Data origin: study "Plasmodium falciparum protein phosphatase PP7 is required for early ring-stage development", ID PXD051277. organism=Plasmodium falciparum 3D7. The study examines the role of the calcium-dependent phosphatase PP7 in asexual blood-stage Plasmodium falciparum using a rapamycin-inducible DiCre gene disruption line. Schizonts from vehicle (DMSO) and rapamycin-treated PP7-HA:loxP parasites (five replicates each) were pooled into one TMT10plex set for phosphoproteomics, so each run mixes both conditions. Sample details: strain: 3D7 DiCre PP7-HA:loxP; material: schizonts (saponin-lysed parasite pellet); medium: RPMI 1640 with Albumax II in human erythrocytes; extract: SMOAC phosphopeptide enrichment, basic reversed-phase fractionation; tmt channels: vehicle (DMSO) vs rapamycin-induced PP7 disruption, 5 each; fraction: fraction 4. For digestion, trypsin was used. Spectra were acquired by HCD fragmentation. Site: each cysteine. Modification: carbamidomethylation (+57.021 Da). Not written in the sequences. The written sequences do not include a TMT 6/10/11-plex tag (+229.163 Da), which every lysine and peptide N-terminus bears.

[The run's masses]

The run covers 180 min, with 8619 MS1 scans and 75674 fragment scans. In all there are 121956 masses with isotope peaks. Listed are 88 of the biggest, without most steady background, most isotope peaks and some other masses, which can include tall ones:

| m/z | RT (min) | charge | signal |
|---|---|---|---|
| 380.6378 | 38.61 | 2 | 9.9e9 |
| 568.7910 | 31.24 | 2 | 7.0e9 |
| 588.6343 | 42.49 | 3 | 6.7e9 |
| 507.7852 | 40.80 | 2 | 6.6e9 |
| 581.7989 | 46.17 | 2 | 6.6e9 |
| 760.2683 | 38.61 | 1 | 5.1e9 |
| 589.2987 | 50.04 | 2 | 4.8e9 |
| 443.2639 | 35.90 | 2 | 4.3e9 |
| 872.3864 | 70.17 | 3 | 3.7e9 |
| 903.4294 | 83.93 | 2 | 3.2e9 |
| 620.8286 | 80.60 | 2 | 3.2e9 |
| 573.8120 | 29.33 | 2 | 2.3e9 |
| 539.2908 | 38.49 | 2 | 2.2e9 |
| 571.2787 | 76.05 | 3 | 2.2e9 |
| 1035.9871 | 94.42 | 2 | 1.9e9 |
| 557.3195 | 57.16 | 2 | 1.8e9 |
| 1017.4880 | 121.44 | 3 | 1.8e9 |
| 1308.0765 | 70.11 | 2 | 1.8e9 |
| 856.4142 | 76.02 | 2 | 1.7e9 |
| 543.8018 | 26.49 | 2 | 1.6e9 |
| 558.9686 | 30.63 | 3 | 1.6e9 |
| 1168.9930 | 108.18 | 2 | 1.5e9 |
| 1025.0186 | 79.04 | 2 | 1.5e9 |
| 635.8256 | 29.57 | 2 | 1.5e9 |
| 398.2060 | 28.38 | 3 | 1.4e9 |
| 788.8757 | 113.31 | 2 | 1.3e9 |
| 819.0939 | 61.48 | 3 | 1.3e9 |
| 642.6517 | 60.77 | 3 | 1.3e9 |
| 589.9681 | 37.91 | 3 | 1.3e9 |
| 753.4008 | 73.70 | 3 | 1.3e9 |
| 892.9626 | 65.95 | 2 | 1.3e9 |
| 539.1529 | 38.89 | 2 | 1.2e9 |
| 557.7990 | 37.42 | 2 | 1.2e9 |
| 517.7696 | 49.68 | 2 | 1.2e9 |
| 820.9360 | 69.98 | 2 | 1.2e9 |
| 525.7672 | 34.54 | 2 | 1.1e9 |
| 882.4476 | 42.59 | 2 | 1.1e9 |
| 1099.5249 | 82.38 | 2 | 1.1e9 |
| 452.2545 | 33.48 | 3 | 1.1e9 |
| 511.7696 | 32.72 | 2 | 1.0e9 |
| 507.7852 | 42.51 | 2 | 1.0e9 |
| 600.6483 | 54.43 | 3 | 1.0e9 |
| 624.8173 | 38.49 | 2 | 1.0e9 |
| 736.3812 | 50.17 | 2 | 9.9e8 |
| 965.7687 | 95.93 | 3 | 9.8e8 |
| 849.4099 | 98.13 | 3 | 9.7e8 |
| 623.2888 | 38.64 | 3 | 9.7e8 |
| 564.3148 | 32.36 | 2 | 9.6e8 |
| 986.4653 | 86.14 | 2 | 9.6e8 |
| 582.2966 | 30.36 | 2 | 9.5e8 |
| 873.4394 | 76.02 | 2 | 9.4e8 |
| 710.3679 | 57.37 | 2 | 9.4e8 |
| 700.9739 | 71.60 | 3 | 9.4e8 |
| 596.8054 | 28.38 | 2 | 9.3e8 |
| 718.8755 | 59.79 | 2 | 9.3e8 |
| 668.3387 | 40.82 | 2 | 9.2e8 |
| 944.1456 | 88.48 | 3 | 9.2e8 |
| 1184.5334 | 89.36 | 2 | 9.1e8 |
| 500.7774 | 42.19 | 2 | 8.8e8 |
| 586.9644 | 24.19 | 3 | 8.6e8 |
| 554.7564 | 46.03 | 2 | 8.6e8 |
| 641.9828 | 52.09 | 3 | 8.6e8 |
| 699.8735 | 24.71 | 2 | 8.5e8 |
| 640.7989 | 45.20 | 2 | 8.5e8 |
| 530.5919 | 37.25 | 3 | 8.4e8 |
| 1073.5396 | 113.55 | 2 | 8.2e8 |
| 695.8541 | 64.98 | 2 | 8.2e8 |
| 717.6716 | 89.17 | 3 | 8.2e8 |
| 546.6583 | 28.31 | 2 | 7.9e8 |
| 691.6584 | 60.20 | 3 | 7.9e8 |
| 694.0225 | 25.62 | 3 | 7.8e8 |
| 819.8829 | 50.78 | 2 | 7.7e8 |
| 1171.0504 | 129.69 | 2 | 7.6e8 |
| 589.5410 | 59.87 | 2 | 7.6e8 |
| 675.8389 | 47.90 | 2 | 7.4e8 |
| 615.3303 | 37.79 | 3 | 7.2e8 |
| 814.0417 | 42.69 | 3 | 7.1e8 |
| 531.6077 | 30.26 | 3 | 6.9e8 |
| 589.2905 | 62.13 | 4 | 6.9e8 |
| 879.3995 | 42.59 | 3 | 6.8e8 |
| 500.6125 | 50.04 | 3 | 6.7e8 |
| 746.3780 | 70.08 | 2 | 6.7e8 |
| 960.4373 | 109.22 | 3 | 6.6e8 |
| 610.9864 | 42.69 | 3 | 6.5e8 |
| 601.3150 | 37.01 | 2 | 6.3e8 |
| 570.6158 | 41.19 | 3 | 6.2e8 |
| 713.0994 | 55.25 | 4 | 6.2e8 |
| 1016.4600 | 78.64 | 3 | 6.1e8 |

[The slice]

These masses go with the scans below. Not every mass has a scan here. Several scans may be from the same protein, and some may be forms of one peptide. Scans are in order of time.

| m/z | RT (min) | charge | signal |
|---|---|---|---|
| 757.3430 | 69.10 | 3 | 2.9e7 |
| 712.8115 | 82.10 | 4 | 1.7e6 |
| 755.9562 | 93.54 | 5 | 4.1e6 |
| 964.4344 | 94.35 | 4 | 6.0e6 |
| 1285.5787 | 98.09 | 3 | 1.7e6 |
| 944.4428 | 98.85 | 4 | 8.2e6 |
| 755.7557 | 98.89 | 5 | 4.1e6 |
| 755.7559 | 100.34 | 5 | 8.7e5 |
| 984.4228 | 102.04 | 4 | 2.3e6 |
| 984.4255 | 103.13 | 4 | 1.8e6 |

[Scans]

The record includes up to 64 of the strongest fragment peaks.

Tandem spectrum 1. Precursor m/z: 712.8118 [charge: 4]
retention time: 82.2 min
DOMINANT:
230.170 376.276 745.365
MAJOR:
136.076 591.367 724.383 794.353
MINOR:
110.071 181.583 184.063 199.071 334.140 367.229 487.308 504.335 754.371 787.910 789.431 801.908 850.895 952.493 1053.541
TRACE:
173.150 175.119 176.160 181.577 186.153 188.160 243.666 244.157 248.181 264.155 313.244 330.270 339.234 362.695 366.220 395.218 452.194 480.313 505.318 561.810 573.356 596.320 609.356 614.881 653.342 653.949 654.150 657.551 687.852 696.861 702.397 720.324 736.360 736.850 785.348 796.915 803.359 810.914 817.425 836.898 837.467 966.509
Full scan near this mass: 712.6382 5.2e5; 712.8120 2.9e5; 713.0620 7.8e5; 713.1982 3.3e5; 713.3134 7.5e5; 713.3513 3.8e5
Annotation: 110.071 imm H | 136.076 imm Y | 230.170 tag ion | 244.157 y2-NH3 2+ | 339.234 a1 | 362.695 b4 2+ | 367.229 b1 | 376.276 y1 | 395.218 y5-H3PO4 2+ | 480.313 b2 | 487.308 y2-NH3 | 504.335 y2 | 561.810 b7 2+ | 573.356 y3-H2O | 591.367 y3 | 596.320 b8-H3PO4 2+ | 609.356 b3 | 653.342 b9-H3PO4 2+ | 702.397 y4-H2O | 724.383 b4 | 789.431 y5-H3PO4 | 794.353 b11-H3PO4 2+ | 837.467 b5 | 850.895 b12-H3PO4 2+ | 952.493 y6-H3PO4 | 966.509 b6
Ranking:
#1 HLEDLERS[+79.9663]NS[+79.9663]DIYS[+79.9663]ESQK, probability 0.50
#2 HLEDLERS[+79.9663]NSDIY[+79.9663]S[+79.9663]ESQK, probability 0.45
Source protein: Glideosome-associated protein 45 (GAP45, Q8I5I8)

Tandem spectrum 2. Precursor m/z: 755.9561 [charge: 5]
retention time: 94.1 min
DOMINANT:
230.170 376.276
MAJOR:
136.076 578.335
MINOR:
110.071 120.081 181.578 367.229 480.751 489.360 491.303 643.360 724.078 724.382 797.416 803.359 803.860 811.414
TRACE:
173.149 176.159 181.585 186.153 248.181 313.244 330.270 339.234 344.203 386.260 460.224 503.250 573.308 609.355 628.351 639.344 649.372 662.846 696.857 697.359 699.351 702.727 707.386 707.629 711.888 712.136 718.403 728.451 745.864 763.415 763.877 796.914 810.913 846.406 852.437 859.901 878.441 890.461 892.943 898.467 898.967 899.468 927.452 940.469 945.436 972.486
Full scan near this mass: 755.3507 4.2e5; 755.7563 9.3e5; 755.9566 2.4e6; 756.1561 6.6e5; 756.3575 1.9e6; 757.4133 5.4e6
Annotation: 110.071 imm H | 120.081 imm F | 136.076 imm Y | 230.170 tag ion | 339.234 a1 | 367.229 b1 | 376.276 y1 | 491.303 y2 | 578.335 y3 | 609.355 b3 | 649.372 y4 | 696.857 b10-H3PO4 2+ | 697.359 b10-H3PO4 2+ M+1 | 724.382 b4 | 763.415 y5 | 803.359 b11 2+ | 803.860 b11 2+ M+1 | 810.913 b12-H3PO4 2+ | 811.414 b12-H3PO4 2+ M+1 | 859.901 b12 2+ | 878.441 y6 | 898.467 y12-H3PO4 2+ | 898.967 y12-H3PO4 2+ M+1 | 899.468 y12-H3PO4 2+ M+2
Ranking:
#1 HLEDLERSNS[+79.9663]DIYSES[+79.9663]QKFDNASDK at M+1, probability 0.25
#2 HLEDLERSNS[+79.9663]DIYS[+79.9663]ESQKFDNASDK at M+1, probability 0.25
#3 HLEDLERS[+79.9663]NSDIYSES[+79.9663]QKFDNASDK at M+1, probability 0.20
#4 HLEDLERS[+79.9663]NSDIYS[+79.9663]ESQKFDNASDK at M+1, probability 0.15
#5 other, probability 0.15
Source protein: Glideosome-associated protein 45 (GAP45, Q8I5I8)

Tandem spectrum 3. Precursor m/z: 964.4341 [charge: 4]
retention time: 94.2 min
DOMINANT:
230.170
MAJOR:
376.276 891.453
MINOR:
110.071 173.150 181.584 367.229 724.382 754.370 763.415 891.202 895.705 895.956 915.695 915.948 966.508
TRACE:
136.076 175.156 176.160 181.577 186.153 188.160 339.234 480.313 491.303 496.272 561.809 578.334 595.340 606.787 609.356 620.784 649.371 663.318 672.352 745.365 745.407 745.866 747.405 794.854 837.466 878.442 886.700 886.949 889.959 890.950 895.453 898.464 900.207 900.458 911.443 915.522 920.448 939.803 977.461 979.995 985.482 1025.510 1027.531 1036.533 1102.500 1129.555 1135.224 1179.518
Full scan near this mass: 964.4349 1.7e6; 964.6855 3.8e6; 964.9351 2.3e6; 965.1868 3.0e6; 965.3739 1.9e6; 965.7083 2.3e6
Annotation: 110.071 imm H | 136.076 imm Y | 230.170 tag ion | 339.234 a1 | 367.229 b1 | 376.276 y1 | 480.313 b2 | 491.303 y2 | 561.809 b7 2+ | 578.334 y3 | 609.356 b3 | 649.371 y4 | 724.382 b4 | 745.407 y5-H2O | 747.405 y9-NH3 2+ | 754.370 b11-H3PO4 2+ | 763.415 y5 | 837.466 b5 | 878.442 y6 | 898.464 y12-H3PO4 2+ | 966.508 b6 | 1025.510 y7
Ranking:
#1 HLEDLERSNS[+79.9663]DIY[+79.9663]S[+79.9663]ESQKFDNASDK, probability 0.20
#2 HLEDLERSNS[+79.9663]DIY[+79.9663]SES[+79.9663]QKFDNASDK, probability 0.15
#3 HLEDLERS[+79.9663]NSDIY[+79.9663]S[+79.9663]ESQKFDNASDK, probability 0.15
#4 HLEDLERS[+79.9663]NSDIY[+79.9663]SES[+79.9663]QKFDNASDK, probability 0.15
#5 other, probability 0.35
Source protein: Glideosome-associated protein 45 (GAP45, Q8I5I8), if the peptide is right

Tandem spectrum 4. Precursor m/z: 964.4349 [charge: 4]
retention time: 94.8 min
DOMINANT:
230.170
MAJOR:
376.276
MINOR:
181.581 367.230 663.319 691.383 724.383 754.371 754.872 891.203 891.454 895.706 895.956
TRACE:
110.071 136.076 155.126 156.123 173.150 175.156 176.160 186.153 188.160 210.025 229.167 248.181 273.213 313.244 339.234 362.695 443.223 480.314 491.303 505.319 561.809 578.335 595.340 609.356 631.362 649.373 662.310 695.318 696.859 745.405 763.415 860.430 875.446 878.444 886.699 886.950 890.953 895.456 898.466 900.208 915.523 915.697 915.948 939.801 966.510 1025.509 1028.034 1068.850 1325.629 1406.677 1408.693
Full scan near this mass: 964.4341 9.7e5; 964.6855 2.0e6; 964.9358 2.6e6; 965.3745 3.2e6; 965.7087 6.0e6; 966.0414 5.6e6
Annotation: 110.071 imm H | 136.076 imm Y | 230.170 tag ion | 339.234 a1 | 362.695 b4 2+ | 367.230 b1 | 376.276 y1 | 480.314 b2 | 491.303 y2 | 561.809 b7 2+ | 578.335 y3 | 609.356 b3 | 631.362 y4-H2O | 649.373 y4 | 696.859 b10-H3PO4 2+ | 724.383 b4 | 745.405 y5-H2O | 754.371 b11-H3PO4 2+ | 754.872 b11-H3PO4 2+ M+1 | 763.415 y5 | 860.430 y6-H2O | 878.444 y6 | 898.466 y12-H3PO4 2+ | 966.510 b6 | 1025.509 y7
Ranking:
#1 HLEDLERSNS[+79.9663]DIY[+79.9663]S[+79.9663]ESQKFDNASDK, probability 0.25
#2 HLEDLERSNS[+79.9663]DIY[+79.9663]SES[+79.9663]QKFDNASDK, probability 0.20
#3 HLEDLERS[+79.9663]NSDIY[+79.9663]S[+79.9663]ESQKFDNASDK, probability 0.20
#4 HLEDLERS[+79.9663]NSDIY[+79.9663]SES[+79.9663]QKFDNASDK, probability 0.15
#5 other, probability 0.20
Source protein: Glideosome-associated protein 45 (GAP45, Q8I5I8)

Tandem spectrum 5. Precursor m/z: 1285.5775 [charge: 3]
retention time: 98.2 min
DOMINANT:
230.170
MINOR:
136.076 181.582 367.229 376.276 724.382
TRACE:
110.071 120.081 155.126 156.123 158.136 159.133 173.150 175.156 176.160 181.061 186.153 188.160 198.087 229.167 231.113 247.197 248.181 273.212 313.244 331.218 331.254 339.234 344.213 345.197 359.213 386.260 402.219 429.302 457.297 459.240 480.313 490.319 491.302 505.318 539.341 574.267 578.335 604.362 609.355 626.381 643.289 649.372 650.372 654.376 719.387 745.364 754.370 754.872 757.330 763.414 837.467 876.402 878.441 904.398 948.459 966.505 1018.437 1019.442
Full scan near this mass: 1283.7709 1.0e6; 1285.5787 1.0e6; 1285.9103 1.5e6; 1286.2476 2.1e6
Annotation: 110.071 imm H | 120.081 imm F | 136.076 imm Y | 230.170 tag ion | 339.234 a1 | 367.229 b1 | 376.276 y1 | 480.313 b2 | 491.302 y2 | 578.335 y3 | 609.355 b3 | 649.372 y4 | 724.382 b4 | 754.370 b11-H3PO4 2+ | 754.872 b11-H3PO4 2+ M+1 | 763.414 y5 | 837.467 b5 | 878.441 y6 | 966.505 b6
Ranking:
#1 HLEDLERS[+79.9663]NSDIYS[+79.9663]ES[+79.9663]QKFDNASDK, probability 0.15
#2 HLEDLERS[+79.9663]NSDIY[+79.9663]S[+79.9663]ESQKFDNASDK, probability 0.15
#3 HLEDLERS[+79.9663]NSDIY[+79.9663]SES[+79.9663]QKFDNASDK, probability 0.15
#4 HLEDLERSNS[+79.9663]DIYS[+79.9663]ES[+79.9663]QKFDNASDK, probability 0.15
#5 other, probability 0.40
Source protein: Glideosome-associated protein 45 (GAP45, Q8I5I8), if the peptide is right

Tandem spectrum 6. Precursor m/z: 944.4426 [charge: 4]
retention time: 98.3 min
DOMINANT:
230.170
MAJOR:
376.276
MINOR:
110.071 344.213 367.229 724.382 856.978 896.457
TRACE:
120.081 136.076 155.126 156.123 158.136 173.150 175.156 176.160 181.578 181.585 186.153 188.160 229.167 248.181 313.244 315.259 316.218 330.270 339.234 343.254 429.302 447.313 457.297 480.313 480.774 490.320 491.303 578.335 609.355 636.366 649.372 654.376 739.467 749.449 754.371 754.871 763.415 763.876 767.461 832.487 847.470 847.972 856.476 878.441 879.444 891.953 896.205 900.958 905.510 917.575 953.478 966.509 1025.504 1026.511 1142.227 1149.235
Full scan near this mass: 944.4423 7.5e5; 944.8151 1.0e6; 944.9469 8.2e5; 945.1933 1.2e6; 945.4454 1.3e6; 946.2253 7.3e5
Annotation: 110.071 imm H | 120.081 imm F | 136.076 imm Y | 230.170 tag ion | 339.234 a1 | 367.229 b1 | 376.276 y1 | 480.313 b2 | 491.303 y2 | 578.335 y3 | 609.355 b3 | 649.372 y4 | 724.382 b4 | 754.371 b11-H3PO4 2+ | 763.415 y5 | 878.441 y6 | 966.509 b6 | 1025.504 y7 | 1026.511 y7 M+1
Ranking:
#1 HLEDLERSNS[+79.9663]DIYS[+79.9663]ESQKFDNASDK, probability 0.20
#2 HLEDLERS[+79.9663]NSDIYS[+79.9663]ESQKFDNASDK, probability 0.15
#3 HLEDLERSNS[+79.9663]DIYSES[+79.9663]QKFDNASDK, probability 0.15
#4 HLEDLERSNS[+79.9663]DIY[+79.9663]SESQKFDNASDK, probability 0.15
#5 other, probability 0.35
Source protein: Glideosome-associated protein 45 (GAP45, Q8I5I8), if the peptide is right

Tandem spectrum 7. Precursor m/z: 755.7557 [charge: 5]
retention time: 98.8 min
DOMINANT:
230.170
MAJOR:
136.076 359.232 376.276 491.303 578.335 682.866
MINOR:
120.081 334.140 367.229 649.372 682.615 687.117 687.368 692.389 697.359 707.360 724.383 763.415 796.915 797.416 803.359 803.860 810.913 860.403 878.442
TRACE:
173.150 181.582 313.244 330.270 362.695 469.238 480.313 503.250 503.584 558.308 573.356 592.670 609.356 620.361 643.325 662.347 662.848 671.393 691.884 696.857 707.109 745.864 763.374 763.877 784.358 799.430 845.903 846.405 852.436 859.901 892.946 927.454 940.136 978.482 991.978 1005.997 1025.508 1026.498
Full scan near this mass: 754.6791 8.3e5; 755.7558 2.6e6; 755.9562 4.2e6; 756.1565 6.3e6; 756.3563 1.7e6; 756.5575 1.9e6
Annotation: 120.081 imm F | 136.076 imm Y | 230.170 tag ion | 362.695 b4 2+ | 367.229 b1 | 376.276 y1 | 480.313 b2 | 491.303 y2 | 573.356 internal SQK | 578.335 y3 | 609.356 b3 | 620.361 internal KFD | 649.372 y4 | 662.347 b9 2+ | 662.848 b9 2+ M+1 | 691.884 y8 2+ | 692.389 y8 2+ M+1 | 696.857 b10-H3PO4 2+ | 697.359 b10-H3PO4 2+ M+1 | 724.383 b4 | 763.415 y5 | 799.430 y10 2+ | 803.359 b11 2+ | 803.860 b11 2+ M+1 | 810.913 b12-H3PO4 2+ | 859.901 b12 2+ | 860.403 b12 2+ M+1 | 878.442 y6 | 1025.508 y7
Ranking:
#1 HLEDLERSNS[+79.9663]DIYS[+79.9663]ESQKFDNASDK, probability 0.40
#2 HLEDLERSNS[+79.9663]DIY[+79.9663]SESQKFDNASDK, probability 0.35
#3 HLEDLERSNS[+79.9663]DIYSES[+79.9663]QKFDNASDK, probability 0.15
#4 HLEDLERS[+79.9663]NSDIYS[+79.9663]ESQKFDNASDK, probability 0.05
Source protein: Glideosome-associated protein 45 (GAP45, Q8I5I8)

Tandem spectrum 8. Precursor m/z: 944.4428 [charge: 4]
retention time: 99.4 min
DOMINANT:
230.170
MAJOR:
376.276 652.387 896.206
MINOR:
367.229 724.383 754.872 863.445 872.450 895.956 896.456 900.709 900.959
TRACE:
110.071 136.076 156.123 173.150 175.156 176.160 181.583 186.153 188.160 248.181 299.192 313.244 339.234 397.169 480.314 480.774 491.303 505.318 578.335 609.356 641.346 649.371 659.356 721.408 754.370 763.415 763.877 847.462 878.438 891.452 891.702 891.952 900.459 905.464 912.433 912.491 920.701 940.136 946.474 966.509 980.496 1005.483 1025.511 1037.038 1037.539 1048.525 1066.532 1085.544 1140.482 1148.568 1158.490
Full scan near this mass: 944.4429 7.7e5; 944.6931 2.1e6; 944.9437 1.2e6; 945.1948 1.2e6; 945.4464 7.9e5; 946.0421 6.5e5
Annotation: 110.071 imm H | 136.076 imm Y | 230.170 tag ion | 339.234 a1 | 367.229 b1 | 376.276 y1 | 480.314 b2 | 491.303 y2 | 578.335 y3 | 609.356 b3 | 649.371 y4 | 724.383 b4 | 754.370 b11-H3PO4 2+ | 763.415 y5 | 878.438 y6 | 966.509 b6 | 1025.511 y7
Ranking:
#1 HLEDLERSNS[+79.9663]DIYS[+79.9663]ESQKFDNASDK, probability 0.20
#2 HLEDLERS[+79.9663]NSDIYS[+79.9663]ESQKFDNASDK, probability 0.15
#3 HLEDLERSNS[+79.9663]DIYSES[+79.9663]QKFDNASDK, probability 0.15
#4 HLEDLERS[+79.9663]NSDIY[+79.9663]SESQKFDNASDK, probability 0.15
#5 other, probability 0.35
Source protein: Glideosome-associated protein 45 (GAP45, Q8I5I8), if the peptide is right

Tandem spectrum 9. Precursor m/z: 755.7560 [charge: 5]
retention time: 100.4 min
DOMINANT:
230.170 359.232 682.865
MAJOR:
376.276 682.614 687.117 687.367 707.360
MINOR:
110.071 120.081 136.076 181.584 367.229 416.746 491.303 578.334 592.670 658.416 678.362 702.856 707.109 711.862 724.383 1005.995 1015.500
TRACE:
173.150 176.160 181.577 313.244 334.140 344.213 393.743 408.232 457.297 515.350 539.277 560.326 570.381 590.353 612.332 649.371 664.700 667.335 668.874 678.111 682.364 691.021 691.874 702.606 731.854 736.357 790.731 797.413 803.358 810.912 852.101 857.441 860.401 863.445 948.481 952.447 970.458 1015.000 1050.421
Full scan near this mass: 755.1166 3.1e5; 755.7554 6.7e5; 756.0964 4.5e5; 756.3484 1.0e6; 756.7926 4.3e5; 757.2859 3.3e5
Annotation: 110.071 imm H | 120.081 imm F | 136.076 imm Y | 230.170 tag ion | 367.229 b1 | 376.276 y1 | 491.303 y2 | 560.326 y3-H2O | 578.334 y3 | 649.371 y4 | 724.383 b4 | 803.358 b11 2+ | 810.912 b12-H3PO4 2+
Ranking:
#1 HLEDLERSNS[+79.9663]DIY[+79.9663]SESQKFDNASDK, probability 0.15
#2 HLEDLERS[+79.9663]NSDIY[+79.9663]SESQKFDNASDK, probability 0.15
#3 HLEDLERSNS[+79.9663]DIYS[+79.9663]ESQKFDNASDK, probability 0.15
#4 HLEDLERSNS[+79.9663]DIYSES[+79.9663]QKFDNASDK, probability 0.15
#5 other, probability 0.40
Source protein: Glideosome-associated protein 45 (GAP45, Q8I5I8), if the peptide is right

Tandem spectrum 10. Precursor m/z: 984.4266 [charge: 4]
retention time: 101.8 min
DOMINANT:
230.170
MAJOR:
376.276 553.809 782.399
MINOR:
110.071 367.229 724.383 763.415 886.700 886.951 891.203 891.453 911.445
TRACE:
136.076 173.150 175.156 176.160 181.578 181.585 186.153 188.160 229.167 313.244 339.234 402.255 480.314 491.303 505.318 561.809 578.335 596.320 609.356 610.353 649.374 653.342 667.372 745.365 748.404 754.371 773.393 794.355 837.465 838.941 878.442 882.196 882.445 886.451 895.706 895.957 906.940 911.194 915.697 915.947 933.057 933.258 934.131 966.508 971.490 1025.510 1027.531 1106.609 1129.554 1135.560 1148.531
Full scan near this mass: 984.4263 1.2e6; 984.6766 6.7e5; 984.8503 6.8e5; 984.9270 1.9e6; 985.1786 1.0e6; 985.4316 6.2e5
Annotation: 110.071 imm H | 136.076 imm Y | 230.170 tag ion | 339.234 a1 | 367.229 b1 | 376.276 y1 | 480.314 b2 | 491.303 y2 | 561.809 b7 2+ | 578.335 y3 | 596.320 b8-H3PO4 2+ | 609.356 b3 | 649.374 y4 | 653.342 b9-H3PO4 2+ | 724.383 b4 | 763.415 y5 | 794.355 b11-H3PO4 2+ | 837.465 b5 | 878.442 y6 | 966.508 b6 | 1025.510 y7
Ranking:
#1 HLEDLERS[+79.9663]NS[+79.9663]DIYS[+79.9663]ES[+79.9663]QKFDNASDK, probability 0.30
#2 HLEDLERS[+79.9663]NS[+79.9663]DIY[+79.9663]S[+79.9663]ESQKFDNASDK, probability 0.25
#3 HLEDLERS[+79.9663]NSDIY[+79.9663]S[+79.9663]ES[+79.9663]QKFDNASDK, probability 0.20
#4 HLEDLERS[+79.9663]NS[+79.9663]DIY[+79.9663]SES[+79.9663]QKFDNASDK, probability 0.20
Source protein: Glideosome-associated protein 45 (GAP45, Q8I5I8)

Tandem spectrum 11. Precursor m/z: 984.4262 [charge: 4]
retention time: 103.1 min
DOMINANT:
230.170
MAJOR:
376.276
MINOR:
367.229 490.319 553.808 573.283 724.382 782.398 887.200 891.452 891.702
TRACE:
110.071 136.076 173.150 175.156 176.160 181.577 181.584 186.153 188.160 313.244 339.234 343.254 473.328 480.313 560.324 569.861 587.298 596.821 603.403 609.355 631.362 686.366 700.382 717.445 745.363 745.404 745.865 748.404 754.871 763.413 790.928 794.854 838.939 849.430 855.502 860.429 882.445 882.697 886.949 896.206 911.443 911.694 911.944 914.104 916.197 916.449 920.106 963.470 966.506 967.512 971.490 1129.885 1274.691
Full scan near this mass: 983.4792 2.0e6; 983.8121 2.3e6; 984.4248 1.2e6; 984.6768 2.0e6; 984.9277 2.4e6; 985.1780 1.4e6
Annotation: 110.071 imm H | 136.076 imm Y | 230.170 tag ion | 339.234 a1 | 367.229 b1 | 376.276 y1 | 480.313 b2 | 560.324 y3-H3PO4 | 609.355 b3 | 631.362 y4-H3PO4 | 724.382 b4 | 745.404 y5-H3PO4 | 860.429 y6-H3PO4 | 882.697 y17 3+ | 966.506 b6 | 967.512 b6 M+1
Ranking:
#1 HLEDLERS[+79.9663]NS[+79.9663]DIYS[+79.9663]ESQKFDNAS[+79.9663]DK, probability 0.15
#2 HLEDLERS[+79.9663]NS[+79.9663]DIYSES[+79.9663]QKFDNAS[+79.9663]DK, probability 0.10
#3 HLEDLERS[+79.9663]NS[+79.9663]DIY[+79.9663]SESQKFDNAS[+79.9663]DK, probability 0.10
#4 HLEDLERSNSDIY[+79.9663]S[+79.9663]ES[+79.9663]QKFDNAS[+79.9663]DK, probability 0.10
#5 other, probability 0.55
Source protein: Glideosome-associated protein 45 (GAP45, Q8I5I8), if the peptide is right

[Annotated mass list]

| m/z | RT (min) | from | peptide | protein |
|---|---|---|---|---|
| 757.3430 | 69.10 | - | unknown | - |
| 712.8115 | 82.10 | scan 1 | HLEDLERS[+79.9663]NS[+79.9663]DIYS[+79.9663]ESQK (site uncertain) | GAP45 |
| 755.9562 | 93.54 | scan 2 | HLEDLERSNS[+79.9663]DIYSES[+79.9663]QKFDNASDK at M+1 (site uncertain) | GAP45 |
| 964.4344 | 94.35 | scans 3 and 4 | HLEDLERSNS[+79.9663]DIY[+79.9663]S[+79.9663]ESQKFDNASDK (site uncertain) | GAP45 |
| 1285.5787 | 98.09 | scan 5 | HLEDLERS[+79.9663]NSDIYS[+79.9663]ES[+79.9663]QKFDNASDK (only a guess) | GAP45, if the peptide is right |
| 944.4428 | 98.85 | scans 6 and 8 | HLEDLERSNS[+79.9663]DIYS[+79.9663]ESQKFDNASDK (only a guess) | GAP45, if the peptide is right |
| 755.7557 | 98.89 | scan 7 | HLEDLERSNS[+79.9663]DIYS[+79.9663]ESQKFDNASDK (site uncertain) | GAP45 |
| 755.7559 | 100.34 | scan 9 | HLEDLERSNS[+79.9663]DIY[+79.9663]SESQKFDNASDK (only a guess) | GAP45, if the peptide is right |
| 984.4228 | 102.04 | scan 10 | HLEDLERS[+79.9663]NS[+79.9663]DIYS[+79.9663]ES[+79.9663]QKFDNASDK (site uncertain) | GAP45 |
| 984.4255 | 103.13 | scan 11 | HLEDLERS[+79.9663]NS[+79.9663]DIYS[+79.9663]ESQKFDNAS[+79.9663]DK (only a guess) | GAP45, if the peptide is right |

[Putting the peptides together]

- Scans 1, 2, 4, 7 and 10: 2 peptides of Glideosome-associated protein 45 (GAP45, Q8I5I8). These scans cover residues 94-118 of its 204 residues. Scans 3, 5, 6, 8, 9 and 11 may belong here too.